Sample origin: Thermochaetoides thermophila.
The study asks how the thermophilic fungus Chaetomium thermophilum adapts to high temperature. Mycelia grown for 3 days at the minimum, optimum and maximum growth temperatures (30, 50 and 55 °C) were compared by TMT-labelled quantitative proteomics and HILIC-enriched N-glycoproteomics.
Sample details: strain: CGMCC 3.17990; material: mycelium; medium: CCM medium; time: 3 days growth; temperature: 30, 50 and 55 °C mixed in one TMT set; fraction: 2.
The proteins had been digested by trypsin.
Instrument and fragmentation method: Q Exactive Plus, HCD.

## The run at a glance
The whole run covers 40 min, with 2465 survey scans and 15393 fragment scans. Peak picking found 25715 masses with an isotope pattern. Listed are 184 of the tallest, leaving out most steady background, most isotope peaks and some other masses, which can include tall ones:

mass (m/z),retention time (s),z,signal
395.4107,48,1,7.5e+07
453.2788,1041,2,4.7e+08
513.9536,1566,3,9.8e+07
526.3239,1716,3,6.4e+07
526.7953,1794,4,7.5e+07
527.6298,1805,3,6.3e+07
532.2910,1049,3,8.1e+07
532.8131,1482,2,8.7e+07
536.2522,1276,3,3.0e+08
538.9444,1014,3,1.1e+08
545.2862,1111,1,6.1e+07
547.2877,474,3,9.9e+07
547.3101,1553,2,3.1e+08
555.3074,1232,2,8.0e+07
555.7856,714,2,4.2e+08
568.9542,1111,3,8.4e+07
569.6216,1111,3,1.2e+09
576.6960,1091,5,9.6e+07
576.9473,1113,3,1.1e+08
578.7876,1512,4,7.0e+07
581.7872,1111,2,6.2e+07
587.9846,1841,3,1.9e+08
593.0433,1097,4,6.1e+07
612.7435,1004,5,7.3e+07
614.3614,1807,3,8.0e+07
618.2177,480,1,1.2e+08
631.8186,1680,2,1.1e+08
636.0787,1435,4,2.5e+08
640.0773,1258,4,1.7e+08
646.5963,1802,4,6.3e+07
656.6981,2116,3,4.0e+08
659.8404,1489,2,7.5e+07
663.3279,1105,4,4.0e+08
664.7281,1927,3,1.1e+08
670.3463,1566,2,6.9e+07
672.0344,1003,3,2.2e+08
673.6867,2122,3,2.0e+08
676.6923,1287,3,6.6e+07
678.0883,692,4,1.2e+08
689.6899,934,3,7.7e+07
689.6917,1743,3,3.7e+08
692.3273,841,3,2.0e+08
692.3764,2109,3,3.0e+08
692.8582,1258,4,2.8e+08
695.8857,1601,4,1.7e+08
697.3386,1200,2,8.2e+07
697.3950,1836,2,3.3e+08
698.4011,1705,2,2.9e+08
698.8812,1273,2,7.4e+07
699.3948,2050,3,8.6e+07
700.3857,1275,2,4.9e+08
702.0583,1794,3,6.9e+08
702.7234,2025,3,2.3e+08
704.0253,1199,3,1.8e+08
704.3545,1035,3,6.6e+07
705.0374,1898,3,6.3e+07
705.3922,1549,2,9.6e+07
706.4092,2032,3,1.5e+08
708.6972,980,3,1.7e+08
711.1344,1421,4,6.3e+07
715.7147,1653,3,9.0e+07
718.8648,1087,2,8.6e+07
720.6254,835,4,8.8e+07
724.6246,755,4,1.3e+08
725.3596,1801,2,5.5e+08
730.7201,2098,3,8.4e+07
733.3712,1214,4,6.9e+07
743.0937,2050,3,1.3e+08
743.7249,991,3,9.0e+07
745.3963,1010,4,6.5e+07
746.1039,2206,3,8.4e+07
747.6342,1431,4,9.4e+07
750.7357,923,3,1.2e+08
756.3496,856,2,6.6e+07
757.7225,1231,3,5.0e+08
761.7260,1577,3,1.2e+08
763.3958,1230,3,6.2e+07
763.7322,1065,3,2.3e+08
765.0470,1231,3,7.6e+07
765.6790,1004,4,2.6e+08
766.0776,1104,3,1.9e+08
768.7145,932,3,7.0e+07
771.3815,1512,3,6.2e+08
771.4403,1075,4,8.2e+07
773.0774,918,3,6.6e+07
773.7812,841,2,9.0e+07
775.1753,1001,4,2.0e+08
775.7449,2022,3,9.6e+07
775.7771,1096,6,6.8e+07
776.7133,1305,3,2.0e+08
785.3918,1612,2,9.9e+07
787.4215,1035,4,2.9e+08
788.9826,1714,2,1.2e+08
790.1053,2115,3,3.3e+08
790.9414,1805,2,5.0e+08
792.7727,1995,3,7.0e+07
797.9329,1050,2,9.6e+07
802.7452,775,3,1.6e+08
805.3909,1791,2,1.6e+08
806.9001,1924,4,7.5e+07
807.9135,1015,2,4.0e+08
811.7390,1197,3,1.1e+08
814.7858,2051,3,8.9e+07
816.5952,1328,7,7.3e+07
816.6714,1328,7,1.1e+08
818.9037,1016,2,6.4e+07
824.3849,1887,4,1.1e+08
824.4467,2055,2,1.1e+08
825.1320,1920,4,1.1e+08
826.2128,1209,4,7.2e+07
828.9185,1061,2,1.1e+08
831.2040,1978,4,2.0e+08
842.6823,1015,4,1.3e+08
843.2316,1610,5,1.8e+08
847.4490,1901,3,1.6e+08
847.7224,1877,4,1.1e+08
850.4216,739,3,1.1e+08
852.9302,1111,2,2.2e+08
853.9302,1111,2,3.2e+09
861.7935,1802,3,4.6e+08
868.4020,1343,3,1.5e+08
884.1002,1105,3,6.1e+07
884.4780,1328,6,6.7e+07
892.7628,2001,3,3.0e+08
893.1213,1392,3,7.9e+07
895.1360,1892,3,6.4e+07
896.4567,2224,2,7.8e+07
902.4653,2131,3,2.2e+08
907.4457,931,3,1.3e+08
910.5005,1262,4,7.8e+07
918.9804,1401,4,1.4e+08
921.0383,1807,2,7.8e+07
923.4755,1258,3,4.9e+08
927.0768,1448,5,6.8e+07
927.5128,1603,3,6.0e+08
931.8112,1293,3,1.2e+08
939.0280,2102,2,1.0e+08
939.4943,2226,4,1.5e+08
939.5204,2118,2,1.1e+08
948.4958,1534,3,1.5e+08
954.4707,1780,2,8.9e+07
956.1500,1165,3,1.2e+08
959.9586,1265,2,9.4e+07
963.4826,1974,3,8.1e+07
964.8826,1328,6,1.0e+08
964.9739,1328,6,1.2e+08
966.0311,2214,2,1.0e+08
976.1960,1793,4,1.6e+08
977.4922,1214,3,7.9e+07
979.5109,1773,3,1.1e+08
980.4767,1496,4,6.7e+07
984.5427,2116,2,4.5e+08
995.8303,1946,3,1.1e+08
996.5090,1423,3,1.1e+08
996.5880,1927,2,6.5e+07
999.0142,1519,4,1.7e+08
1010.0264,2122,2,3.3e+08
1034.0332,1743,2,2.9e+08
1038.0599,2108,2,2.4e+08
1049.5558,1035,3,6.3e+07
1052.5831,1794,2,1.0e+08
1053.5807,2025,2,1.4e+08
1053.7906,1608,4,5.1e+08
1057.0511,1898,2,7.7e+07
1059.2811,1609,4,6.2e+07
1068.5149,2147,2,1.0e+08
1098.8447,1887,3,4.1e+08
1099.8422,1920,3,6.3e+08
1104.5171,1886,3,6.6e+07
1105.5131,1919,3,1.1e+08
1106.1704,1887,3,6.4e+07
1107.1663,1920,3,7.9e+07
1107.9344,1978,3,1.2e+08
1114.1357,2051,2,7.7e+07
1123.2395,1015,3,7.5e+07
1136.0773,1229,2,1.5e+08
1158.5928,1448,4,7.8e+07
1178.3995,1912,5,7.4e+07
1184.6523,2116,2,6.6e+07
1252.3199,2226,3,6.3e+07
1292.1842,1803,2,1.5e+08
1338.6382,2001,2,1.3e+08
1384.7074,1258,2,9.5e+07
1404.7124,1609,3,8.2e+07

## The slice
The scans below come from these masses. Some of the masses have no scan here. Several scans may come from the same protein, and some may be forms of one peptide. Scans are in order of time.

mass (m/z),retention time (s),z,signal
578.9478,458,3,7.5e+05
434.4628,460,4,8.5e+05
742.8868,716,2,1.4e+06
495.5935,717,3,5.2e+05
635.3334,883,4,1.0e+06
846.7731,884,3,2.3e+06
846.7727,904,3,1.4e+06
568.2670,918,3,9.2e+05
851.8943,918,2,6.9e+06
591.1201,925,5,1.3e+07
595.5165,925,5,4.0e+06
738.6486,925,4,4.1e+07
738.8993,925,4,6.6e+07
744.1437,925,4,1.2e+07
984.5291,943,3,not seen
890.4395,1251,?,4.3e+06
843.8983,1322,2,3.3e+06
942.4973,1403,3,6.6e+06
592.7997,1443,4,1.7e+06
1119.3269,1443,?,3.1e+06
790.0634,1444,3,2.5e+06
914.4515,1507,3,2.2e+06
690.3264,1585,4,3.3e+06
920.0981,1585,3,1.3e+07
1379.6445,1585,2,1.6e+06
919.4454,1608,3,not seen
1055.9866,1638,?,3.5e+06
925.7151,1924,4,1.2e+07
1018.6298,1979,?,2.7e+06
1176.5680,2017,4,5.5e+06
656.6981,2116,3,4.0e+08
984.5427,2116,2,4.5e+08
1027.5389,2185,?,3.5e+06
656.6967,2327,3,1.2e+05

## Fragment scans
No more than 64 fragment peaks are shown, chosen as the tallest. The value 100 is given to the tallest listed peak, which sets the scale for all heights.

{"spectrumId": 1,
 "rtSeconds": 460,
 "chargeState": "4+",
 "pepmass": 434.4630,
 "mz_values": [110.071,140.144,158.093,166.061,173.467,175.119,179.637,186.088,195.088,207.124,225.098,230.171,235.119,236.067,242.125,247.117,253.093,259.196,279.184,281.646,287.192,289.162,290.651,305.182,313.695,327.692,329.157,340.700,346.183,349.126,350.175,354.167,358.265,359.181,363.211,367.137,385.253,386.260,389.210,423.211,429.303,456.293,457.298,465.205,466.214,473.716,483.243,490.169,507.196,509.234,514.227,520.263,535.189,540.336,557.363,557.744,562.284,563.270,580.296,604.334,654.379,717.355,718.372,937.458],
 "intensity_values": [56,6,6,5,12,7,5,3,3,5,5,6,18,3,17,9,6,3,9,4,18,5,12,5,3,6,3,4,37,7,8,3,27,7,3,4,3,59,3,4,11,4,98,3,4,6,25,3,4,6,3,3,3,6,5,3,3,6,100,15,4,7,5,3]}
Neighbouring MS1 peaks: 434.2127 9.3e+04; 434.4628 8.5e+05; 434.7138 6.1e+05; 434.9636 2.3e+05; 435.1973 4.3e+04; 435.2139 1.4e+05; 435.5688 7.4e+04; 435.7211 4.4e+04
Peptide: (+229.16)-GVAM(+15.99)NANDHPHGGGR, confident, 99%
Protein: Large ribosomal subunit protein uL2m (CTHT_0009980, G0S0G9, Chaetomium thermophilum)
What each peak is: imm. H at 110.071; y1-NH3 at 158.093; y1 at 175.119; internal NA at 186.088; internal HG at 195.088; internal HP-CO at 207.124; internal DH-CO at 225.098; whole tag at 230.171; internal HP at 235.119; y5++ at 242.125; internal DH at 253.093; a1 at 259.196; b1 at 287.192; y3 at 289.162; y6++ at 290.651; y4-NH3 at 329.157; y4 at 346.183; a2 at 358.265; y7++ at 359.181; internal NDH at 367.137; b2 at 386.260; a3 at 429.303; b3 at 457.298; y9-NH3++ at 465.205; y5-NH3 at 466.214; y9++ at 473.716; y5 at 483.243; y10++ at 509.234; b4-CH4SO at 540.336; y11-NH3++ at 557.744; y6-NH3 at 563.270; y6 at 580.296; b4 at 604.334; b5-CH4SO at 654.379; y7 at 717.355; b5 at 718.372

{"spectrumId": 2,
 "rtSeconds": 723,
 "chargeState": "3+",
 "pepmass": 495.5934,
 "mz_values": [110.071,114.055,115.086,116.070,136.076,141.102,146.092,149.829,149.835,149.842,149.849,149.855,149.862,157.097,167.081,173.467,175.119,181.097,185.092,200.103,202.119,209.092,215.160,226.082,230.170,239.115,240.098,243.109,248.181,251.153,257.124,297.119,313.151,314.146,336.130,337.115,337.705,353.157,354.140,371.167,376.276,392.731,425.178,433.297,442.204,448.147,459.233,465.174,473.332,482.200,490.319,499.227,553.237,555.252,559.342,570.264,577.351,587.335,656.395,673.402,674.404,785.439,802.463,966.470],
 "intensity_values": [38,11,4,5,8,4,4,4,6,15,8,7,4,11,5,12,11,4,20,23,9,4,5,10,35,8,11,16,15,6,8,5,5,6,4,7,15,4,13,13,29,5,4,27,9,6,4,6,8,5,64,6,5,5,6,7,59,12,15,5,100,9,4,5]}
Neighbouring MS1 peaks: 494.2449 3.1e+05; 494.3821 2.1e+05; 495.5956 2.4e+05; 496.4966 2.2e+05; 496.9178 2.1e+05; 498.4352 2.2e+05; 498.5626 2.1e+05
Peptide: (+42.01)-AAQNQQQPSGGK(+229.16), confident, 99%
Protein: DUF3835 domain-containing protein (CTHT_0060770, G0SF46, Chaetomium thermophilum)
What each peak is: b1 at 114.055; a2 at 157.097; b2-H2O at 167.081; b2 at 185.092; internal AQ at 200.103; whole tag at 230.170; internal QN at 243.109; internal QQ at 257.124; b3 at 313.151; internal AQN at 314.146; y5++ at 337.705; internal QNQ at 371.167; y1 at 376.276; y6-H2O++ at 392.731; y2 at 433.297; internal AQNQ at 442.204; y3 at 490.319; internal QNQQ at 499.227; b5 at 555.252; y4-H2O at 559.342; y4 at 577.351; y5-H2O at 656.395; y5 at 674.404; y6-NH3 at 785.439; y6 at 802.463

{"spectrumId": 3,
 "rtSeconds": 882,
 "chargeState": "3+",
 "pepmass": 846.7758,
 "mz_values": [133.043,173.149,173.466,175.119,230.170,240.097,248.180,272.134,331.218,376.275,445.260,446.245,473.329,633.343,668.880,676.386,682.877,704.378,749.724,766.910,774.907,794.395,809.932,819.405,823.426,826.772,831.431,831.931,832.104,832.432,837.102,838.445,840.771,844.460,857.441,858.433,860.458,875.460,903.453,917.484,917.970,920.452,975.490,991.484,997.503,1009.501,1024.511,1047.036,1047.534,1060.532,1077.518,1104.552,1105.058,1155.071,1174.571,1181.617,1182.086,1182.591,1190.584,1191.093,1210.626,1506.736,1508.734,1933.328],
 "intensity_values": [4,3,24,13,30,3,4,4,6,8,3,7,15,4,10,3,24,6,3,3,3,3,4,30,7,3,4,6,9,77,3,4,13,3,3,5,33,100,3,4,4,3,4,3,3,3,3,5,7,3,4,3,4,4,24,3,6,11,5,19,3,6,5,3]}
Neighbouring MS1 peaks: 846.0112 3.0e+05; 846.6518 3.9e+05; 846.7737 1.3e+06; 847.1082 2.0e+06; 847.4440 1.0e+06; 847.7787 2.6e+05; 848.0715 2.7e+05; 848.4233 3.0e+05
Peptide: (+229.16)-TNTSAN(+0.98)TSK(+229.16)PSDPTSSTINR, confident, 99%
Protein: Copper-exporting ATPase-like protein (CTHT_0043360, G0S8T9, Chaetomium thermophilum)
What each peak is: y1 at 175.119; whole tag at 230.170; y2-NH3 at 272.134; b1 at 331.218; b2 at 445.260; b4 at 633.343; a5 at 676.386; b9++ at 682.877; b5 at 704.378; y13++ at 809.932; b6 at 819.405; b12-H2O++ at 823.426; b12++ at 832.432; precursor-H2O+++ at 840.771; y8-H2O at 857.441; y8-NH3 at 858.433; y14++ at 860.458; y8 at 875.460; y15++ at 917.970; b7 at 920.452; b16-H2O++ at 1009.501; y18++ at 1047.534; b17-NH3++ at 1060.532; y10 at 1077.518; y19++ at 1104.552; y19++ M+1 at 1105.058; y11 at 1174.571; b19++ at 1182.591

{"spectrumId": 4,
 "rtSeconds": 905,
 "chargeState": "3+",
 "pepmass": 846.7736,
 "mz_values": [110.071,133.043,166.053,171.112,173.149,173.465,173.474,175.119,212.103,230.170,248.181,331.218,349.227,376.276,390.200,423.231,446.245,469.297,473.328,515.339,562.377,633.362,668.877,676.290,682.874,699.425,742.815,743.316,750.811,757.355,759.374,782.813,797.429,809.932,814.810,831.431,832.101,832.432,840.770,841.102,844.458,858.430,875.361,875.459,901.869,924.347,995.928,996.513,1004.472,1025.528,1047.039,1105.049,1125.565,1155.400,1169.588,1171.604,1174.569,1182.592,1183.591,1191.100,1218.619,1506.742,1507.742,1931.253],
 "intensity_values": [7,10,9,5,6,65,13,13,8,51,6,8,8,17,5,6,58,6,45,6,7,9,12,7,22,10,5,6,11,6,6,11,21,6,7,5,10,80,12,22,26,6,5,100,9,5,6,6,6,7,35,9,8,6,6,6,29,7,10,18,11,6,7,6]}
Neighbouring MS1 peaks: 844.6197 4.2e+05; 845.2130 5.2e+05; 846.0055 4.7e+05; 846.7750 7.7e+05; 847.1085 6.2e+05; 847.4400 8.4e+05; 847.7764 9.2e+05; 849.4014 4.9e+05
Same precursor as scan 3 and at about the same time. A modification may sit on another residue here, which would move the fragments between the two sites. Recurring here: that scan's b1, b9++, b12++, b19++, y1, y8, y11 and y13++.
Peptide: (+229.16)-TN(+0.98)TSANTSK(+229.16)PSDPTSSTINR, probable, 90%
Protein: Copper-exporting ATPase-like protein (CTHT_0043360, G0S8T9, Chaetomium thermophilum)
What each peak is: y1 at 175.119; whole tag at 230.170; b1 at 331.218; b2 at 446.245; b9++ at 682.874; y13++ at 809.932; b12++ at 832.432; precursor-H2O+++ at 840.770; precursor-NH3+++ at 841.102; y8-NH3 at 858.430; y8 at 875.459; y17++ at 996.513; y18++ at 1047.039; y11 at 1174.569; b19++ at 1182.592

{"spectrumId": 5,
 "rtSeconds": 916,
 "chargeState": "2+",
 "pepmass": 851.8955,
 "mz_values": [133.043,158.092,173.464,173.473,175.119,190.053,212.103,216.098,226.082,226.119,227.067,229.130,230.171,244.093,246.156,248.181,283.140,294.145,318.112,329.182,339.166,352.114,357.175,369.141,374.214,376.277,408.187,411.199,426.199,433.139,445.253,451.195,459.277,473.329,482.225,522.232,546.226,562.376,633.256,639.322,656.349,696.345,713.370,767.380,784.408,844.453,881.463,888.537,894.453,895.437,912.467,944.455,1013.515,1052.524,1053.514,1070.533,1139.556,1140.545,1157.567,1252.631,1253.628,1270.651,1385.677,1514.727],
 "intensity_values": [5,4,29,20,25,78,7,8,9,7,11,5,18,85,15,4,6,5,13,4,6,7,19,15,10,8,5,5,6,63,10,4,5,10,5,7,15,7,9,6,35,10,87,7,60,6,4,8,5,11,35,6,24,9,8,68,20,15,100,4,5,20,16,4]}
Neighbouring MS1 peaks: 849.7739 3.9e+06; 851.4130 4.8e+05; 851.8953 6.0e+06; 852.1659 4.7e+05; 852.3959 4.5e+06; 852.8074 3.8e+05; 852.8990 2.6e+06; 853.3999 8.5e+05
Peptide: (+42.01)-M(+15.99)QDLSGTQAGPNAQAR, confident, 99%
Protein: RNA recognition motif-containing protein (CTHT_0069940, G0SHG5, Chaetomium thermophilum)
What each peak is: y1-NH3 at 158.092; y1 at 175.119; b1 at 190.053; internal PN at 212.103; internal QD-CO at 216.098; internal AGP at 226.119; y2-NH3 at 229.130; internal QD at 244.093; y2 at 246.156; internal PNA at 283.140; b2 at 318.112; internal QDL at 357.175; b3-CH4SO at 369.141; y3 at 374.214; internal PNAQ at 411.199; b3 at 433.139; y4 at 445.253; b4-CH4SO at 482.225; b4 at 546.226; b5 at 633.256; y6-NH3 at 639.322; y6 at 656.349; y7-NH3 at 696.345; y7 at 713.370; y8-NH3 at 767.380; y8 at 784.408; y9-NH3 at 895.437; y9 at 912.467; y10 at 1013.515; y11-H2O at 1052.524; y11-NH3 at 1053.514; y11 at 1070.533; y12-H2O at 1139.556; y12-NH3 at 1140.545; y12 at 1157.567; y13-H2O at 1252.631; y13-NH3 at 1253.628; y13 at 1270.651; y14 at 1385.677

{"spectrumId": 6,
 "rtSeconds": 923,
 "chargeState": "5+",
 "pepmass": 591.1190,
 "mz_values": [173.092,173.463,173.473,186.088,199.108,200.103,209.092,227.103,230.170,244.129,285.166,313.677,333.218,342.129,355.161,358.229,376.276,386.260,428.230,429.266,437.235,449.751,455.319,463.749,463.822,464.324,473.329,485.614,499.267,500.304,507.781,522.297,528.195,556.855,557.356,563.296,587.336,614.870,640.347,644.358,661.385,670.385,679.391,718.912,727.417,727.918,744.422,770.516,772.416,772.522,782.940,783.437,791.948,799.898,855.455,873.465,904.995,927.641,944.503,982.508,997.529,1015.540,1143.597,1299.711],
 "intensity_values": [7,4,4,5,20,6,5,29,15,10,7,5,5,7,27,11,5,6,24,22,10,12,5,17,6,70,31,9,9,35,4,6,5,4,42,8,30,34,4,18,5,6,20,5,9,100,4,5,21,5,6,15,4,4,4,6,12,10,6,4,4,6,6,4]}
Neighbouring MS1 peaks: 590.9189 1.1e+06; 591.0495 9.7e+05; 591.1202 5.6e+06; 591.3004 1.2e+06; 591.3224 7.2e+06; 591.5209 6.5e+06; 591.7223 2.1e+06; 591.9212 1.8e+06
Peptide: (+229.16)-QAASGQTAAQPEQPEDGEPK(+229.16)PK(+229.16), confident, 99%
Protein: Uncharacterized protein (CTHT_0000880, G0RYX1, Chaetomium thermophilum)
What each peak is: internal TA at 173.092; internal GQ at 186.088; internal PE-CO at 199.108; internal AQ at 200.103; internal PE-H2O at 209.092; internal PE at 227.103; whole tag at 230.170; internal TAA at 244.129; internal PED at 342.129; internal QPE at 355.161; b1 at 358.229; y1 at 376.276; b2 at 429.266; y2-H2O at 455.319; y4++ at 464.324; y2 at 473.329; y9+++ at 485.614; b3 at 500.304; internal PEDGE at 528.195; y6++ at 557.356; b4 at 587.336; y7++ at 614.870; b5 at 644.358; y8-H2O++ at 670.385; y8++ at 679.391; y9-H2O++ at 718.912; y9++ at 727.918; a6 at 744.422; b6 at 772.416; y10-H2O++ at 782.940; y10-NH3++ at 783.437; y10++ at 791.948; b7-H2O at 855.455; b7 at 873.465; y12++ at 904.995; y4 at 927.641; b8 at 944.503; b9-H2O at 997.529; b9 at 1015.540; b10 at 1143.597

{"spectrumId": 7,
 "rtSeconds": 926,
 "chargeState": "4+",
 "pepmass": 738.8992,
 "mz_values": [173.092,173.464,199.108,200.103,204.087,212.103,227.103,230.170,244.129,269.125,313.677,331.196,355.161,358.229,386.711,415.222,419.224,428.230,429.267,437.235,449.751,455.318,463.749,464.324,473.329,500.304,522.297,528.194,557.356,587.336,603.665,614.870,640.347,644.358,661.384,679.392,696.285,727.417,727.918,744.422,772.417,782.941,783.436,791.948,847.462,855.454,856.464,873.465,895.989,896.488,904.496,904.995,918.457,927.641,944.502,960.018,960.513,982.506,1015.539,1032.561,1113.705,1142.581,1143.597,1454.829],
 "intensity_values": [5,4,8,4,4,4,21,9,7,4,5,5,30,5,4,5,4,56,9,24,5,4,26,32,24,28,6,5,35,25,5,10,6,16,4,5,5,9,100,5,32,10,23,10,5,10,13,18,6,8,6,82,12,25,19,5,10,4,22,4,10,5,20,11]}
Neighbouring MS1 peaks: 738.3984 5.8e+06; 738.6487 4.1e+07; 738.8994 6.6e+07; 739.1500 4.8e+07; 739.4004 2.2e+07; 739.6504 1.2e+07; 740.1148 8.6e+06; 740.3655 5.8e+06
Peptide: (+229.16)-QAASGQTAAQPEQPEDGEPK(+229.16)PK(+229.16) isolated at M+1, confident, 99%
Protein: Uncharacterized protein (CTHT_0000880, G0RYX1, Chaetomium thermophilum)
What each peak is: internal TA at 173.092; internal PE-CO at 199.108; internal AQ at 200.103; internal PE at 227.103; whole tag at 230.170; internal TAA at 244.129; internal QPE at 355.161; b1 at 358.229; b2 at 429.267; y2-H2O at 455.318; y4++ at 464.324; y2 at 473.329; b3 at 500.304; internal PEDGE at 528.194; y6++ at 557.356; b4 at 587.336; y12+++ at 603.665; y7++ at 614.870; b5 at 644.358; y8++ at 679.392; internal PEQPED at 696.285; y9++ at 727.918; a6 at 744.422; b6 at 772.417; y10-H2O++ at 782.941; y10-NH3++ at 783.436; y10++ at 791.948; y11-H2O++ at 847.462; b7-H2O at 855.454; y11++ at 856.464; b7 at 873.465; y12-H2O++ at 895.989; y12-NH3++ at 896.488; y12++ at 904.995; y4 at 927.641; b8 at 944.502; y13-H2O++ at 960.018; y13-NH3++ at 960.513; b9 at 1015.539; y6 at 1113.705; b10 at 1143.597; y9 at 1454.829

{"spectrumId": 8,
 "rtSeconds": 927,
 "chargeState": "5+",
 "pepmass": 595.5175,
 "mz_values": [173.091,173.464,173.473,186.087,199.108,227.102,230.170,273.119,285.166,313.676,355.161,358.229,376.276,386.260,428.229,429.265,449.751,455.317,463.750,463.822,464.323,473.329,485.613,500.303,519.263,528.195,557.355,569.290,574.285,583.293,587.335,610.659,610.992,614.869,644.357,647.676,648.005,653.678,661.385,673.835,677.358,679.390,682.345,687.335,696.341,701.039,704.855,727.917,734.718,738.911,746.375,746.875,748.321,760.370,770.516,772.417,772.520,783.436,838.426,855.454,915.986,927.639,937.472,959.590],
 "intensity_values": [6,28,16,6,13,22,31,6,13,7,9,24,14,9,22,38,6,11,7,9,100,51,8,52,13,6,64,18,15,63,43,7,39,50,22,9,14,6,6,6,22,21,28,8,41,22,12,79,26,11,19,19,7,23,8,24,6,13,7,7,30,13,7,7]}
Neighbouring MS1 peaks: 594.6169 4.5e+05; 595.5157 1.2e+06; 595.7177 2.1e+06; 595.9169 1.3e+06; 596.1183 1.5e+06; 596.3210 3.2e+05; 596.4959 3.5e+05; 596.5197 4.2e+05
Relative to scan 6, the neutral mass is about 21.99 Da heavier. The peaks in common include that scan's y2, y4, y4++, y6++, y7++, y8++, y9++ and y9+++. Shifted by that mass, divided by the ion's charge: that scan's y12++ to 915.986.
Peptide: (+229.16)-QAASGQTAAQPEQPEDGEPK(+229.16)PK(+229.16) + a sodium ion in place of a proton (+21.982 Da) (site open), probable, 90%
Protein: Uncharacterized protein (CTHT_0000880, G0RYX1, Chaetomium thermophilum)
What each peak is: internal TA at 173.091; internal GQ at 186.087; internal PE-CO at 199.108; internal PE at 227.102; whole tag at 230.170; internal SGQ at 273.119; internal QPE at 355.161; b1 at 358.229; y1 at 376.276; b2 at 429.265; y2-H2O at 455.317; y4++ at 464.323; y2 at 473.329; y9+++ at 485.613; b3 at 500.303; internal PEDGE at 528.195; y6++ at 557.355; b4 at 587.335; y12+++ at 610.992; y7++ at 614.869; b5 at 644.357; y13+++ at 653.678; y14+++ at 677.358; y8++ at 679.390; y15+++ at 701.039; y9++ at 727.917; y16+++ at 734.718; b6 at 772.417; y10-NH3++ at 783.436; b7-H2O at 855.454; y12++ at 915.986; y4 at 927.639

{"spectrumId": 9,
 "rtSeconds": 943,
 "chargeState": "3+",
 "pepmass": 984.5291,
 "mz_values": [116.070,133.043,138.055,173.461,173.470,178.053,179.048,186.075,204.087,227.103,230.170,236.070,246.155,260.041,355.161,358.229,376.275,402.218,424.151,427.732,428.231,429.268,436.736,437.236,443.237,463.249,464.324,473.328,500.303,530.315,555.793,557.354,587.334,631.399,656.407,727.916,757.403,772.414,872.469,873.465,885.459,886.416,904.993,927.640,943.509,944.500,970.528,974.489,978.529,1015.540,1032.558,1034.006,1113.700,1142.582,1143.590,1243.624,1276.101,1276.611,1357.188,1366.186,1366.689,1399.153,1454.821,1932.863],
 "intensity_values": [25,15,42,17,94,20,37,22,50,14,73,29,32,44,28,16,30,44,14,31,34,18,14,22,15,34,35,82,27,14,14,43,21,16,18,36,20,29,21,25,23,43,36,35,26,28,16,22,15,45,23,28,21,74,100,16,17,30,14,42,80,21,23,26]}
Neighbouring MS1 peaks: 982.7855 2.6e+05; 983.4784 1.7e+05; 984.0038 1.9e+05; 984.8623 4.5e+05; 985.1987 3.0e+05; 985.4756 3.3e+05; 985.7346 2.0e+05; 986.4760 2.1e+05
Same neutral mass as scan 6, in a different charge state and at about the same time. Recurring here: that scan's b10, y1, y2, y4, y4++, y6++, y9++ and y12++.
Peptide: (+229.16)-QAASGQTAAQPEQPEDGEPK(+229.16)PK(+229.16), confident, 99%
Protein: Uncharacterized protein (CTHT_0000880, G0RYX1, Chaetomium thermophilum)
What each peak is: whole tag at 230.170; internal QPE at 355.161; b1 at 358.229; y1 at 376.275; b2 at 429.268; y4++ at 464.324; y2 at 473.328; b3 at 500.303; y6++ at 557.354; b4 at 587.334; y9++ at 727.916; b6 at 772.414; b7 at 873.465; y12++ at 904.993; y4 at 927.640; b8 at 944.500; precursor-H2O+++ at 978.529; b9 at 1015.540; y6 at 1113.700; b10 at 1143.590; y9 at 1454.821

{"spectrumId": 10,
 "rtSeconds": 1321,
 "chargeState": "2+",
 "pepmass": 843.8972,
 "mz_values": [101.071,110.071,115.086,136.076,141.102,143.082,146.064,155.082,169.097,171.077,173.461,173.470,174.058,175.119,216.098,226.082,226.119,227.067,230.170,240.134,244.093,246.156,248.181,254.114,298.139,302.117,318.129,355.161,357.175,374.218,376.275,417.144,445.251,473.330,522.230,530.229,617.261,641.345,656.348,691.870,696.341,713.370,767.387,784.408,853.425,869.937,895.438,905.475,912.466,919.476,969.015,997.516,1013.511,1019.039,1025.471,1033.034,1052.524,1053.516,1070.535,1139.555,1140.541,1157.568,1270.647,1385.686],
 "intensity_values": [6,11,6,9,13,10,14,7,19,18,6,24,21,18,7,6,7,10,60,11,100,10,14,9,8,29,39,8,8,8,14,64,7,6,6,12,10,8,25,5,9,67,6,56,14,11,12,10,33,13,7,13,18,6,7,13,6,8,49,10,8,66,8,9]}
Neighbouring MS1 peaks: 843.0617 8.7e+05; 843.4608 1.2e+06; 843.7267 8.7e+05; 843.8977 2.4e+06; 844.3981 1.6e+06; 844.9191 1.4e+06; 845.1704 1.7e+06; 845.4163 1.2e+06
Relative to scan 5, this peptide measures about 16.00 Da lighter. Shared peaks include scan 5's y7, y8, y9, y10, y11, y12, y13 and y14. Shifted by that mass: scan 5's b1 to 174.058, b2 to 302.117, b3 to 417.144, b4 to 530.229, b5 to 617.261.
Peptide: (+42.01)-MQDLSGTQAGPNAQAR, confident, 99%
Protein: RNA recognition motif-containing protein (CTHT_0069940, G0SHG5, Chaetomium thermophilum)
What each peak is: imm. Q at 101.071; a1 at 146.064; internal GP at 155.082; b1 at 174.058; y1 at 175.119; internal QD-CO at 216.098; internal AGP at 226.119; internal QD at 244.093; y2 at 246.156; b2 at 302.117; internal QDL at 357.175; y3 at 374.218; b3 at 417.144; y4 at 445.251; b4 at 530.229; b5 at 617.261; y6 at 656.348; y7-NH3 at 696.341; y7 at 713.370; y8-NH3 at 767.387; y8 at 784.408; y9-NH3 at 895.438; y9 at 912.466; y10 at 1013.511; y11-H2O at 1052.524; y11-NH3 at 1053.516; y11 at 1070.535; y12-H2O at 1139.555; y12-NH3 at 1140.541; y12 at 1157.568; y13 at 1270.647; y14 at 1385.686

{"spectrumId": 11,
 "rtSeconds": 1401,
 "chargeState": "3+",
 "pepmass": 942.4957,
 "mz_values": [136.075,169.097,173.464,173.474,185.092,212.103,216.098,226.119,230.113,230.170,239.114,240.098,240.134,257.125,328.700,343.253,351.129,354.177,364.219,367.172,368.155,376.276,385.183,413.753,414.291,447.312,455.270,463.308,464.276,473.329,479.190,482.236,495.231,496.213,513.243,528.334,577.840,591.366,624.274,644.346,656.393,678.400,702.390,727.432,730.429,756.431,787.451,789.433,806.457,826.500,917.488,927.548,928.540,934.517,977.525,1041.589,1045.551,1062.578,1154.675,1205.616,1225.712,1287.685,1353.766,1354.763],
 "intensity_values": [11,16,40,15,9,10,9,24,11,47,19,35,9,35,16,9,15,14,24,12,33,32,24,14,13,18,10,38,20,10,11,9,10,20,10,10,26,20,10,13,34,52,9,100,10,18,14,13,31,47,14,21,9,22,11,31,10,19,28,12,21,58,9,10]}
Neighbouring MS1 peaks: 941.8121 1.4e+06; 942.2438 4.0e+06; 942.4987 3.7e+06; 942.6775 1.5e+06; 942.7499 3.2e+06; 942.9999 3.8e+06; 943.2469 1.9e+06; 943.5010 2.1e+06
Peptide: (+229.16)-IGAGGAVTALSTPEGEREEM(+15.99)FTK(+229.16), possible, 55%
Protein: aminodeoxychorismate synthase (CTHT_0028190, G0S7H8, Chaetomium thermophilum), if the peptide is right
What each peak is: whole tag at 230.170; b1 at 343.253; y1 at 376.276; b4 at 528.334; b6 at 656.393; b9 at 927.548

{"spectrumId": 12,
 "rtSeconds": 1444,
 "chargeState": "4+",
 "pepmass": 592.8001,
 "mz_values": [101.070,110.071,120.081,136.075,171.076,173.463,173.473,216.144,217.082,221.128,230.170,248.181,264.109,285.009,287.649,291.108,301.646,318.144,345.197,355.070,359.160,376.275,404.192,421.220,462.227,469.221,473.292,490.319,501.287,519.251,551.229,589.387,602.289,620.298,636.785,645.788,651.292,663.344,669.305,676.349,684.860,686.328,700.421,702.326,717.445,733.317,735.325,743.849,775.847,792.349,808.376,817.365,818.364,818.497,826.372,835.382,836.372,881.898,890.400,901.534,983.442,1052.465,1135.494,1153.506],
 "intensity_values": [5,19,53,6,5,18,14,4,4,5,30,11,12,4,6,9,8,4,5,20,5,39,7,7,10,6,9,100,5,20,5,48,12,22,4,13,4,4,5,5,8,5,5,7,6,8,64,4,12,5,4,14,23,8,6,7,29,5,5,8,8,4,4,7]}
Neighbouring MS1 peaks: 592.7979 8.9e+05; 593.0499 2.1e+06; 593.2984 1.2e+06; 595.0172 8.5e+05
Peptide: (+229.16)-DN(+0.98)GTDTFSTHLMTQVNK(+229.16), probable, 85%
Protein: Serine-type endopeptidase-like protein (CTHT_0039850, G0S8P3, Chaetomium thermophilum)
What each peak is: imm. Q at 101.070; imm. H at 110.071; imm. F at 120.081; internal TD at 217.082; whole tag at 230.170; b1 at 345.197; y1 at 376.275; y2-NH3 at 473.292; y2 at 490.319; y3 at 589.387; y4-NH3 at 700.421; y4 at 717.445; b5 at 733.317; b12++ at 775.847; b13-H2O++ at 817.365; y5 at 818.497; b13++ at 826.372; b14-NH3++ at 881.898; b14++ at 890.400

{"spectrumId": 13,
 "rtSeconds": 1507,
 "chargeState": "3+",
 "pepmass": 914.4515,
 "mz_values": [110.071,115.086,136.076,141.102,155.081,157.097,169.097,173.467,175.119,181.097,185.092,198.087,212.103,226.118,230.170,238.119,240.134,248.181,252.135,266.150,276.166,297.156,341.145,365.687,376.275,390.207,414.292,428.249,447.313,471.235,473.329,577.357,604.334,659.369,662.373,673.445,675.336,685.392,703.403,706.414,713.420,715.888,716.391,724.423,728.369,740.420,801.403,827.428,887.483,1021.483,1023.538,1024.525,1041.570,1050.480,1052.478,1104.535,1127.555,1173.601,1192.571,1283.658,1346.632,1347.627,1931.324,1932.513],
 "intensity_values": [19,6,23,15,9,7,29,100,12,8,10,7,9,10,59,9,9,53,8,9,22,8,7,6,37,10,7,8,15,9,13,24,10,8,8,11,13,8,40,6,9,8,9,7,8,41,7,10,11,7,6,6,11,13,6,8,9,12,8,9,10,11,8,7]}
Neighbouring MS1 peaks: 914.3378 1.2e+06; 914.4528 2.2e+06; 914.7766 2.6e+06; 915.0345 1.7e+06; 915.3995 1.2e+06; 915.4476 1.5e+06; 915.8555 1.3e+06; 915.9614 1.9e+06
Peptide: (+229.16)-LAYYPPATNSSPAQGSDSSLNSGAR isolated at M+1, probable, 85%
What each peak is: imm. Y at 136.076; y1 at 175.119; whole tag at 230.170; y4 at 390.207; b2 at 414.292; b3 at 577.357; b4 at 740.420; y11 at 1050.480; y14 at 1346.632; y14 M+1 at 1347.627

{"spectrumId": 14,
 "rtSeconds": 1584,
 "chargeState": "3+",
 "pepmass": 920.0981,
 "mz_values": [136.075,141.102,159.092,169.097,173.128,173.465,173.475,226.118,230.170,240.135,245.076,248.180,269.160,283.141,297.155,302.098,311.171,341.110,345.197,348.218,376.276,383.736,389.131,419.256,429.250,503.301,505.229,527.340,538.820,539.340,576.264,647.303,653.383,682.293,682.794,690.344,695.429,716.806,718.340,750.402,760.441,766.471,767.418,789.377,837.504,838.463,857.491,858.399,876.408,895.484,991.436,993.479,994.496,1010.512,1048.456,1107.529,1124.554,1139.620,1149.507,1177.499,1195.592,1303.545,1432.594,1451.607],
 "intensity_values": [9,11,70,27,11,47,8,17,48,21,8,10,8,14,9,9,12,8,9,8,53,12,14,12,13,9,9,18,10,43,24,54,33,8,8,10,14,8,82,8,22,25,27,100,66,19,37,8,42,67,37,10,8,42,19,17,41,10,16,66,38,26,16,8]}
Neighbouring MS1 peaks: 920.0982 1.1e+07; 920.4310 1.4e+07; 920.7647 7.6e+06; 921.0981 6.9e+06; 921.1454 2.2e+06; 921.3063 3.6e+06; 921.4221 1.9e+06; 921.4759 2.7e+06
Peptide: (+229.16)-DC(+57.02)AAAASN(+0.98)GEWSIANN(+0.98)GANNYK(+229.16), confident, 98%
Protein: Glucanase (CTHT_0050750, G0SD43, Chaetomium thermophilum)
What each peak is: imm. Y at 136.075; imm. W at 159.092; whole tag at 230.170; internal N(+0.98)GE at 302.098; b1 at 345.197; y1 at 376.276; internal SN(+0.98)GE at 389.131; b2 at 505.229; y2 at 539.340; b3 at 576.264; b4 at 647.303; y3 at 653.383; a5 at 690.344; b5 at 718.340; y4-NH3 at 750.402; y4 at 767.418; b6 at 789.377; y5 at 838.463; b7-H2O at 858.399; b7 at 876.408; y6 at 895.484; b8 at 991.436; y7-NH3 at 993.479; y7 at 1010.512; b9 at 1048.456; y8-NH3 at 1107.529; y8 at 1124.554; a10 at 1149.507; b10 at 1177.499; y9 at 1195.592; b12-H2O at 1432.594

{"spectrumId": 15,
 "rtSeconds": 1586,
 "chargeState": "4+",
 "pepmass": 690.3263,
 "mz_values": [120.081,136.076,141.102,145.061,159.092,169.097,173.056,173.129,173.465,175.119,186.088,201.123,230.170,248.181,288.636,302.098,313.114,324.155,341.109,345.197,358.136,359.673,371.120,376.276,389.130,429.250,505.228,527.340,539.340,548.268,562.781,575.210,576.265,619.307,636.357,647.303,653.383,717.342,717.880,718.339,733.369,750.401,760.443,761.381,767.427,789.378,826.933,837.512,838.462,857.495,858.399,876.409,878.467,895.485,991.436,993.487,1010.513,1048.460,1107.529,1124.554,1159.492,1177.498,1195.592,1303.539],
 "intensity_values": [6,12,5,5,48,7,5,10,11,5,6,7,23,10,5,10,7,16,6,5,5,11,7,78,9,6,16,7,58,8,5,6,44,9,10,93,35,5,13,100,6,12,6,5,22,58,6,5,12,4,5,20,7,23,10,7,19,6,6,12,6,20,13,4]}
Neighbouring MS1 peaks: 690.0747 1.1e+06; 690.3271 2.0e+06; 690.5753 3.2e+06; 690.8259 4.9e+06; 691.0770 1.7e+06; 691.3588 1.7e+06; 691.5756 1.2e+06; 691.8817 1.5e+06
Same neutral mass as scan 14, in a different charge state and at about the same time. Shared peaks include that scan's y2, y3, y4, y5, y6, y7, y8 and y9.
Peptide: (+229.16)-DC(+57.02)AAAASN(+0.98)GEWSIANN(+0.98)GANNYK(+229.16), confident, 98%
Protein: Glucanase (CTHT_0050750, G0SD43, Chaetomium thermophilum)
What each peak is: imm. Y at 136.076; internal N(+0.98)G-CO at 145.061; imm. W at 159.092; internal N(+0.98)G at 173.056; internal SI-CO at 173.129; internal AN at 186.088; internal SI at 201.123; whole tag at 230.170; internal N(+0.98)GE at 302.098; b1 at 345.197; internal ANN(+0.98)G at 358.136; y1 at 376.276; internal SN(+0.98)GE at 389.130; b2 at 505.228; y2 at 539.340; a3 at 548.268; y8++ at 562.781; b3 at 576.265; a4 at 619.307; y3-NH3 at 636.357; b4 at 647.303; y3 at 653.383; b5 at 718.339; y4-NH3 at 750.401; a6 at 761.381; y4 at 767.427; b6 at 789.378; y5 at 838.462; b7-H2O at 858.399; b7 at 876.409; y6 at 895.485; b8 at 991.436; y7-NH3 at 993.487; y7 at 1010.513; b9 at 1048.460; y8-NH3 at 1107.529; y8 at 1124.554; b10-H2O at 1159.492; b10 at 1177.498; y9 at 1195.592

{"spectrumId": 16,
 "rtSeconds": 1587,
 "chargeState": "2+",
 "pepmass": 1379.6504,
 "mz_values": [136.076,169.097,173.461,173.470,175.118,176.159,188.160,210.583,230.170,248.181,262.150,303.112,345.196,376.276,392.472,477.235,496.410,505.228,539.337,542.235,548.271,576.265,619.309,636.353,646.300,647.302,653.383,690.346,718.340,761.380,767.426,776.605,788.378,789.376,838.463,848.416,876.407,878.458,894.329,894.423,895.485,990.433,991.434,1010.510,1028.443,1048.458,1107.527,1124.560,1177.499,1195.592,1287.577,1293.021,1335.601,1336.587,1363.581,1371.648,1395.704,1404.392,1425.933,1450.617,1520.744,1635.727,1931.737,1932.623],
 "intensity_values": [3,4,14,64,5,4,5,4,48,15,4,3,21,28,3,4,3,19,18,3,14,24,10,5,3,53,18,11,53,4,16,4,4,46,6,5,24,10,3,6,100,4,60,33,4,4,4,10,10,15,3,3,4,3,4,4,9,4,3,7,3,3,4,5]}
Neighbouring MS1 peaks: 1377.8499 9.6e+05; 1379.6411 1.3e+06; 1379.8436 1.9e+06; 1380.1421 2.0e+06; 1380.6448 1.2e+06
Same neutral mass as scan 15, in a different charge state and at about the same time. Recurring here: that scan's y2, y3, y4, y5, y6, y7, y8 and y9.
Peptide: (+229.16)-DC(+57.02)AAAASN(+0.98)GEWSIANN(+0.98)GANNYK(+229.16), confident, 99%
Protein: Glucanase (CTHT_0050750, G0SD43, Chaetomium thermophilum)
What each peak is: imm. Y at 136.076; whole tag at 230.170; internal C(+57.02)AA at 303.112; b1 at 345.196; y1 at 376.276; a2 at 477.235; b2 at 505.228; y2 at 539.337; a3 at 548.271; b3 at 576.265; a4 at 619.309; y3-NH3 at 636.353; b4 at 647.302; y3 at 653.383; a5 at 690.346; b5 at 718.340; a6 at 761.380; y4 at 767.426; b6 at 789.376; y5 at 838.463; a7 at 848.416; b7 at 876.407; y6-NH3 at 878.458; y6 at 895.485; b8 at 991.434; y7 at 1010.510; b9 at 1048.458; y8-NH3 at 1107.527; y8 at 1124.560; b10 at 1177.499; y9 at 1195.592; b11 at 1363.581; y11 at 1395.704; b12 at 1450.617

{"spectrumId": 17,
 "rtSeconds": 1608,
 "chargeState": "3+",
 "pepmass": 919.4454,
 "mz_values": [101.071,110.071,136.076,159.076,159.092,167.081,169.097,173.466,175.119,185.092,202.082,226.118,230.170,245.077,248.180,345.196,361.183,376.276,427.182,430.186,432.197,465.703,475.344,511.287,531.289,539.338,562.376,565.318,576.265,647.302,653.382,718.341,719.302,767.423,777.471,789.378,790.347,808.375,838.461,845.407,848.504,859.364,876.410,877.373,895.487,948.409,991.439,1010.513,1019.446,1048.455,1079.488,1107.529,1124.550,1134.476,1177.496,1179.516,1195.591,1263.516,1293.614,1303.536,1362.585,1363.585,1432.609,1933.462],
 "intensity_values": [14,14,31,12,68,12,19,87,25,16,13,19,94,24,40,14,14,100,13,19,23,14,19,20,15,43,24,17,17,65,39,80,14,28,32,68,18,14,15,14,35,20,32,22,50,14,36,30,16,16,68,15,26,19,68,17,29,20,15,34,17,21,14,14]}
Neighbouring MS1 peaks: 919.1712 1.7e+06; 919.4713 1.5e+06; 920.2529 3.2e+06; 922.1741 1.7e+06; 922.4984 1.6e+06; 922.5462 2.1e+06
Against scan 14, the neutral mass is about 1.96 Da lighter. The peaks in common include scan 14's b6, b7, y1, y2, y3, y4, y5 and y6.
Peptide: (+229.16)-DC(+57.02)AAAASNGEWSIANNGANNYK(+229.16), confident, 99%
Protein: Glucanase (CTHT_0050750, G0SD43, Chaetomium thermophilum)
What each peak is: imm. Y at 136.076; imm. W at 159.092; whole tag at 230.170; b1 at 345.196; y1 at 376.276; y2 at 539.338; b3 at 576.265; b4 at 647.302; y3 at 653.382; b5 at 718.341; y4 at 767.423; b6 at 789.378; y5 at 838.461; b7 at 876.410; y6 at 895.487; b11 at 1362.585; b11 M+1 at 1363.585; b12-NH3 at 1432.609

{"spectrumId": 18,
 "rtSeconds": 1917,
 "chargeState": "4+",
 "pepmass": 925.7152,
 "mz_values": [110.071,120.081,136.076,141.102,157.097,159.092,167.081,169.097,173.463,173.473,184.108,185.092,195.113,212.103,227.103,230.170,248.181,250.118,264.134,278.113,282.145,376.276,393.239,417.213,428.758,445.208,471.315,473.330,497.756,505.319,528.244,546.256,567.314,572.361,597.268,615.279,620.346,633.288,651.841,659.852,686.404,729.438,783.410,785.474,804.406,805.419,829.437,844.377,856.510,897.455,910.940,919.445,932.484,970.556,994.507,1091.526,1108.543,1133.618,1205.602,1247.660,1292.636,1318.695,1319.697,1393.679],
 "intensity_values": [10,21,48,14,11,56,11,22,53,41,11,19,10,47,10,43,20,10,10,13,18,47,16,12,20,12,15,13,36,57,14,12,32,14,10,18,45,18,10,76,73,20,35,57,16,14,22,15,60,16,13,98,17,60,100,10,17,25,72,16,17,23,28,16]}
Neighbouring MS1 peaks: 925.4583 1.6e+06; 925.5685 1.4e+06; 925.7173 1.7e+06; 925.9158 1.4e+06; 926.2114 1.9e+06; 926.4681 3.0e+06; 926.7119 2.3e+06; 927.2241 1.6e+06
Peptide: (+229.16)-GLATNVANYNAWSIASPPSYTSPNPNYDEK(+229.16), confident, 99%
Protein: Glucanase (CTHT_0050750, G0SD43, Chaetomium thermophilum)
What each peak is: imm. Y at 136.076; internal SP-CO at 157.097; imm. W at 159.092; internal SP-H2O at 167.081; internal PN-CO at 184.108; internal SP at 185.092; internal PP at 195.113; internal PN at 212.103; whole tag at 230.170; internal NY-CO at 250.118; internal SPP-H2O at 264.134; internal NY at 278.113; internal SPP at 282.145; y1 at 376.276; internal PPSY at 445.208; b3 at 471.315; y6++ at 497.756; y2 at 505.319; internal PPSYT at 546.256; b4 at 572.361; y3 at 620.346; internal PPSYTS at 633.288; b5 at 686.404; y4 at 783.410; b6 at 785.474; b7 at 856.510; y5 at 897.455; y14-NH3++ at 910.940; y14++ at 919.445; b8 at 970.556; y6 at 994.507; y7-NH3 at 1091.526; y7 at 1108.543; b9 at 1133.618; y8 at 1205.602; b10 at 1247.660; y9 at 1292.636; b11 at 1318.695; b11 M+1 at 1319.697; y10 at 1393.679

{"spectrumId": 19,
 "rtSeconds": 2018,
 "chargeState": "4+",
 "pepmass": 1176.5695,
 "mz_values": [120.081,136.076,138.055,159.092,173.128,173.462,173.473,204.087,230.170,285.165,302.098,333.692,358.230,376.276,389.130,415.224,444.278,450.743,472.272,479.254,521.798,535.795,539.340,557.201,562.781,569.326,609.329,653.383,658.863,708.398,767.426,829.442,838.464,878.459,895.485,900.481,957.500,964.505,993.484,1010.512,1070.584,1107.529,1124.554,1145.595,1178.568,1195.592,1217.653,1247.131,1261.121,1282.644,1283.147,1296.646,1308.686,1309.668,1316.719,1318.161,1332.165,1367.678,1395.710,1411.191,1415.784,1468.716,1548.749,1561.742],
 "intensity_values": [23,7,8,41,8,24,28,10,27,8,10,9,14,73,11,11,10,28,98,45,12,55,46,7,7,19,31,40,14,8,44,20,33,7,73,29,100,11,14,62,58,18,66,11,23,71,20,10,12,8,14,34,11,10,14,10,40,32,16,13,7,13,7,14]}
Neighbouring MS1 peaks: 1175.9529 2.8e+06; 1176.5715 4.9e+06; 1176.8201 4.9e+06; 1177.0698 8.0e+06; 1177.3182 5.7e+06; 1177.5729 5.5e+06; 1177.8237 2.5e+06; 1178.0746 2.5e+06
Against scan 16, the neutral mass is about 1944.96 Da heavier. Shared peaks include scan 16's y3, y4, y5, y6, y7, y8, y9 and y11.
Peptide: (+229.16)-GANPPYAGIFVVYDLPDRDC(+57.02)AAAASN(+0.98)GEWSIANN(+0.98)GANNYK(+229.16), probable, 95%
Protein: Glucanase (CTHT_0050750, G0SD43, Chaetomium thermophilum)
What each peak is: imm. F at 120.081; imm. Y at 136.076; imm. W at 159.092; whole tag at 230.170; internal N(+0.98)GE at 302.098; b2 at 358.230; y1 at 376.276; internal SN(+0.98)GE at 389.130; a3 at 444.278; b3 at 472.272; y2 at 539.340; y8++ at 562.781; b4 at 569.326; y3 at 653.383; y4 at 767.426; b6 at 829.442; y5 at 838.464; y6-NH3 at 878.459; y6 at 895.485; b7 at 900.481; b8 at 957.500; y7-NH3 at 993.484; y7 at 1010.512; b9 at 1070.584; y8-NH3 at 1107.529; y8 at 1124.554; b19++ at 1145.595; y9-NH3 at 1178.568; y9 at 1195.592; b10 at 1217.653; b21++ at 1261.121; b22++ at 1296.646; y10 at 1308.686; b11 at 1316.719; b23++ at 1332.165; b24++ at 1367.678; y11 at 1395.710; b25++ at 1411.191; b12 at 1415.784; b26++ at 1468.716; b28++ at 1561.742

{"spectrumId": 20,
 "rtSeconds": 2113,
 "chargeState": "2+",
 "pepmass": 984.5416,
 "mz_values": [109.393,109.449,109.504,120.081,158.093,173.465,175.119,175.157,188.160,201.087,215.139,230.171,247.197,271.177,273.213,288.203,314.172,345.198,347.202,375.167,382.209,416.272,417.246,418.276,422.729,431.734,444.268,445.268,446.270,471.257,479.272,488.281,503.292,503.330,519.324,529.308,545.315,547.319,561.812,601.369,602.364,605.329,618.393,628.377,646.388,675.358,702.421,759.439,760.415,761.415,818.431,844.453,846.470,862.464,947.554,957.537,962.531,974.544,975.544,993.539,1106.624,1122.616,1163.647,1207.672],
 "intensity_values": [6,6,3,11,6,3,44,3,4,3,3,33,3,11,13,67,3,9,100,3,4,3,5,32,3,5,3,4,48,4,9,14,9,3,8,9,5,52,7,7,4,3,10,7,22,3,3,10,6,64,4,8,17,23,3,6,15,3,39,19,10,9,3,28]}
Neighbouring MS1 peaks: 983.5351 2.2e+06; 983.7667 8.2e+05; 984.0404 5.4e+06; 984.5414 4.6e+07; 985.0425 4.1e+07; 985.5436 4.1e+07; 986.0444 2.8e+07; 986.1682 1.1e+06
Peptide: (+229.16)-N(+0.98)VTVDTLFSGTLAEIR isolated at M+2, probable, 90%
Protein: Glucanase (CTHT_0050750, G0SD43, Chaetomium thermophilum)
What each peak is: imm. F at 120.081; y1-NH3 at 158.093; y1 at 175.119; whole tag at 230.171; y2-NH3 at 271.177; y2 at 288.203; internal LAE at 314.172; b1 at 345.198; a2 at 416.272; y3 at 417.246; b2 at 444.268; y4-NH3 at 471.257; y4 at 488.281; b3 at 545.315; y5 at 601.369; y6 at 702.421; y7 at 759.439; y8 at 846.470; precursor-H2O++ at 974.544; y9 at 993.539; y10 at 1106.624; y11 at 1207.672

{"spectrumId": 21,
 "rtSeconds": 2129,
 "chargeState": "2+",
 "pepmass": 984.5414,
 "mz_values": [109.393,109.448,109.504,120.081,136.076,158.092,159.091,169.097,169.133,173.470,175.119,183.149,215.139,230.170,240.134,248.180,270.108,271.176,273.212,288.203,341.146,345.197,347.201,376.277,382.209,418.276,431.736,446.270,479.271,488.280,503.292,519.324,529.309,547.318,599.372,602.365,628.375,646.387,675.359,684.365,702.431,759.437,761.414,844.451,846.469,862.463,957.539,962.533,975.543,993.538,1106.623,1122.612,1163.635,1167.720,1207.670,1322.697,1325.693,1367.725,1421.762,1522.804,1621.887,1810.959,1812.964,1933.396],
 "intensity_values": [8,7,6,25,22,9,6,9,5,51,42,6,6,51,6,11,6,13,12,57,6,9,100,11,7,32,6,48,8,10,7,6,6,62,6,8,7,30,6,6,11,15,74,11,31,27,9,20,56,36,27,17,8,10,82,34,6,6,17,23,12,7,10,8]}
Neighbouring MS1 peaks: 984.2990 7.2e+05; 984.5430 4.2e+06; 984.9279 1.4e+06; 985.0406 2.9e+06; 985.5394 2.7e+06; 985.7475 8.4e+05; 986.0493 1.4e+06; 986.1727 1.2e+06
Peptide: (+229.16)-N(+0.98)VTVDTLFSGTLAEIR isolated at M+2, probable, 90%
Protein: Glucanase (CTHT_0050750, G0SD43, Chaetomium thermophilum)
What each peak is: imm. F at 120.081; y1-NH3 at 158.092; y1 at 175.119; whole tag at 230.170; y2-NH3 at 271.176; y2 at 288.203; b1 at 345.197; y4 at 488.280; y7 at 759.437; y8 at 846.469; y9 at 993.538; y10 at 1106.623; y11 at 1207.670; y12 at 1322.697; y13 at 1421.762; y14 at 1522.804; y15 at 1621.887

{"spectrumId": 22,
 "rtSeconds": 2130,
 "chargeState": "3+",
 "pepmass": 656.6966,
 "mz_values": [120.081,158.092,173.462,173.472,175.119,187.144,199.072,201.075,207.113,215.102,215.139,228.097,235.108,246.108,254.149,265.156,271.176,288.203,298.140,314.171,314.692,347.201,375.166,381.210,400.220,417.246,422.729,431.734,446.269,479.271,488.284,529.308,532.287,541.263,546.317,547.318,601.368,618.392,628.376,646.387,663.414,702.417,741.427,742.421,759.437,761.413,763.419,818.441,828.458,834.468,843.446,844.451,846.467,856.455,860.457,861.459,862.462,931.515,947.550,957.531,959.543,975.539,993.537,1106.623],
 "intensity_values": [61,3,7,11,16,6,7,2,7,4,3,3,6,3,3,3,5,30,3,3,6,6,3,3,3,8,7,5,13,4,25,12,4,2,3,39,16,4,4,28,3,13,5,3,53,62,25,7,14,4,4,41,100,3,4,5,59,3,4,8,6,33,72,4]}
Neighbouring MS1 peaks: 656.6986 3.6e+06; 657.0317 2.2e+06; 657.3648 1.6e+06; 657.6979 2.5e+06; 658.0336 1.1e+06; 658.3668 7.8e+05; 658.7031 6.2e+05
Peptide: (+229.16)-N(+0.98)VTVDTLFSGTLAEIR isolated at M+2, probable, 90%
Protein: Glucanase (CTHT_0050750, G0SD43, Chaetomium thermophilum)
What each peak is: imm. F at 120.081; y1-NH3 at 158.092; y1 at 175.119; internal TL-CO at 187.144; internal FS-CO at 207.113; internal VD at 215.102; internal TL at 215.139; internal SGT-H2O at 228.097; internal FS at 235.108; internal SGT at 246.108; y2-NH3 at 271.176; y2 at 288.203; internal LAE at 314.171; y3-NH3 at 400.220; y3 at 417.246; y4 at 488.284; y5 at 601.368; y6 at 702.417; y7-H2O at 741.427; y7 at 759.437; y8-H2O at 828.458; y8 at 846.467; b6 at 860.457; b6 M+1 at 861.459; b6 M+2 at 862.462; y9 at 993.537; y10 at 1106.623

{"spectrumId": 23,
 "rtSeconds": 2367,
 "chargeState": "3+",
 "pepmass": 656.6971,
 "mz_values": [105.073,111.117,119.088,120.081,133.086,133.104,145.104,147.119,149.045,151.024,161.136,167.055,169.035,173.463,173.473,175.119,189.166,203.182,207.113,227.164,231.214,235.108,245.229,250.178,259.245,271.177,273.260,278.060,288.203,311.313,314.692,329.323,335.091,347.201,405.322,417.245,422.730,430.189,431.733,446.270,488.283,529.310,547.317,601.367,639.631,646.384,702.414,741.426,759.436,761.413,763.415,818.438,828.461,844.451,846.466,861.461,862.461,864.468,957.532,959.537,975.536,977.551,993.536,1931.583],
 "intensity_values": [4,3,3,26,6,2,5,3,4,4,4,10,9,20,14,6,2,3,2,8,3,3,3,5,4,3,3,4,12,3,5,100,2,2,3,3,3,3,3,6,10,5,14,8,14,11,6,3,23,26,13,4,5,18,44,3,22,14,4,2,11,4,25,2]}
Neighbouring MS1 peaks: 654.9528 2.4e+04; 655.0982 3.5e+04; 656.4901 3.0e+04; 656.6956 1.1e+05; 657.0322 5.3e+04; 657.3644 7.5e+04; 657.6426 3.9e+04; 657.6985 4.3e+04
Peptide: (+229.16)-N(+0.98)VTVDTLFSGTLAEIR isolated at M+2, likely, 80%; (+229.16)-NVTVDTLFSGTLAEIR isolated at M+3, unlikely, 5%
The extra dalton could be deamidation or an isotope peak.
Protein: Glucanase (CTHT_0050750, G0SD43, Chaetomium thermophilum)
What each peak is (best match): imm. F at 120.081; y1 at 175.119; y2-NH3 at 271.177; y2 at 288.203; y3 at 417.245; y4 at 488.283; y5 at 601.367; y6 at 702.414; y7-H2O at 741.426; y7 at 759.436; y8-H2O at 828.461; y8 at 846.466; y9 at 993.536

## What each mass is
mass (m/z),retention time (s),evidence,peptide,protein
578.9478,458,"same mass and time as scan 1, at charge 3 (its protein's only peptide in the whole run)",(+229.16)-GVAM(+15.99)NANDHPHGGGR,Large ribosomal subunit protein uL2m (G0S0G9) (rests on one peptide)
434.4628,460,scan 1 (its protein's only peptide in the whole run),(+229.16)-GVAM(+15.99)NANDHPHGGGR,Large ribosomal subunit protein uL2m (G0S0G9) (rests on one peptide)
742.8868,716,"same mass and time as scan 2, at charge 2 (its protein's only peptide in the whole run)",(+42.01)-AAQNQQQPSGGK(+229.16),DUF3835 domain-containing protein (G0SF46) (rests on one peptide)
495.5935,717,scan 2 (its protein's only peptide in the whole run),(+42.01)-AAQNQQQPSGGK(+229.16),DUF3835 domain-containing protein (G0SF46) (rests on one peptide)
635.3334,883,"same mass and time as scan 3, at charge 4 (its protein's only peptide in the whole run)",(+229.16)-TNTSAN(+0.98)TSK(+229.16)PSDPTSSTINR,Copper-exporting ATPase-like protein (G0S8T9) (rests on one peptide)
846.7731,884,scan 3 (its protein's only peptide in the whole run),(+229.16)-TNTSAN(+0.98)TSK(+229.16)PSDPTSSTINR,Copper-exporting ATPase-like protein (G0S8T9) (rests on one peptide)
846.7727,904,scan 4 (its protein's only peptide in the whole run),(+229.16)-TN(+0.98)TSANTSK(+229.16)PSDPTSSTINR,Copper-exporting ATPase-like protein (G0S8T9) (rests on one peptide)
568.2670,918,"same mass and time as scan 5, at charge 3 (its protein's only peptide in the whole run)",(+42.01)-M(+15.99)QDLSGTQAGPNAQAR,RNA recognition motif-containing protein (G0SHG5) (rests on one peptide)
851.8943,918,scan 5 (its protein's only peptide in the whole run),(+42.01)-M(+15.99)QDLSGTQAGPNAQAR,RNA recognition motif-containing protein (G0SHG5) (rests on one peptide)
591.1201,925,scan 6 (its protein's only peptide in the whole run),(+229.16)-QAASGQTAAQPEQPEDGEPK(+229.16)PK(+229.16),Uncharacterized protein (G0RYX1) (rests on one peptide)
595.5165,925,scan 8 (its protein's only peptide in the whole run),"(+229.16)-QAASGQTAAQPEQPEDGEPK(+229.16)PK(+229.16), carrying a sodium ion in place of a proton (+21.982 Da) at an undetermined site",Uncharacterized protein (G0RYX1) (rests on one peptide)
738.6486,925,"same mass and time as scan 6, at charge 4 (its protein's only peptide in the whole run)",(+229.16)-QAASGQTAAQPEQPEDGEPK(+229.16)PK(+229.16),Uncharacterized protein (G0RYX1) (rests on one peptide)
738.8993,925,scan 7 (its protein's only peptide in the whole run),(+229.16)-QAASGQTAAQPEQPEDGEPK(+229.16)PK(+229.16) isolated at M+1,Uncharacterized protein (G0RYX1) (rests on one peptide)
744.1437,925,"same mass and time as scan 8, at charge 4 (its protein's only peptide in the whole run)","(+229.16)-QAASGQTAAQPEQPEDGEPK(+229.16)PK(+229.16), carrying a sodium ion in place of a proton (+21.982 Da) at an undetermined site",Uncharacterized protein (G0RYX1) (rests on one peptide)
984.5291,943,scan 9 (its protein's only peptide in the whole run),(+229.16)-QAASGQTAAQPEQPEDGEPK(+229.16)PK(+229.16),Uncharacterized protein (G0RYX1) (rests on one peptide)
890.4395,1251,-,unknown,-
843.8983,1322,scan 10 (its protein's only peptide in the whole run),(+42.01)-MQDLSGTQAGPNAQAR,RNA recognition motif-containing protein (G0SHG5) (rests on one peptide)
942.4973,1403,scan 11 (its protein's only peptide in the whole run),(+229.16)-IGAGGAVTALSTPEGEREEM(+15.99)FTK(+229.16) (uncertain),"aminodeoxychorismate synthase (G0S7H8), if the peptide is right (rests on one peptide)"
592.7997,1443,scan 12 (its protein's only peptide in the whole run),(+229.16)-DN(+0.98)GTDTFSTHLMTQVNK(+229.16),Serine-type endopeptidase-like protein (G0S8P3) (rests on one peptide)
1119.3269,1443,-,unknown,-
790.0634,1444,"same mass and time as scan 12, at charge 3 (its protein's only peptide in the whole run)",(+229.16)-DN(+0.98)GTDTFSTHLMTQVNK(+229.16),Serine-type endopeptidase-like protein (G0S8P3) (rests on one peptide)
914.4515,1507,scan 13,(+229.16)-LAYYPPATNSSPAQGSDSSLNSGAR isolated at M+1,-
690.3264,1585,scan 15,(+229.16)-DC(+57.02)AAAASN(+0.98)GEWSIANN(+0.98)GANNYK(+229.16),Glucanase (G0SD43)
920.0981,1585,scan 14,(+229.16)-DC(+57.02)AAAASN(+0.98)GEWSIANN(+0.98)GANNYK(+229.16),Glucanase (G0SD43)
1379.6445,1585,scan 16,(+229.16)-DC(+57.02)AAAASN(+0.98)GEWSIANN(+0.98)GANNYK(+229.16),Glucanase (G0SD43)
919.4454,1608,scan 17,(+229.16)-DC(+57.02)AAAASNGEWSIANNGANNYK(+229.16),Glucanase (G0SD43)
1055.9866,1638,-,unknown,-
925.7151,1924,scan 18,(+229.16)-GLATNVANYNAWSIASPPSYTSPNPNYDEK(+229.16),Glucanase (G0SD43)
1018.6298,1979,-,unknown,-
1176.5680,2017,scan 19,(+229.16)-GANPPYAGIFVVYDLPDRDC(+57.02)AAAASN(+0.98)GEWSIANN(+0.98)GANNYK(+229.16),Glucanase (G0SD43)
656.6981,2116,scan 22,(+229.16)-N(+0.98)VTVDTLFSGTLAEIR isolated at M+2,Glucanase (G0SD43)
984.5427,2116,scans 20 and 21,(+229.16)-N(+0.98)VTVDTLFSGTLAEIR isolated at M+2,Glucanase (G0SD43)
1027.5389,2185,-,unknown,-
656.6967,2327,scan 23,(+229.16)-N(+0.98)VTVDTLFSGTLAEIR isolated at M+2 (uncertain),Glucanase (G0SD43)

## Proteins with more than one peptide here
- Scans 14, 15, 16, 17, 18, 19, 20, 21, 22 and 23: 4 peptides of Glucanase (CTHT_0050750, G0SD43, Chaetomium thermophilum). These scans cover residues 167-182, 188-227 and 329-358 of its 476 residues.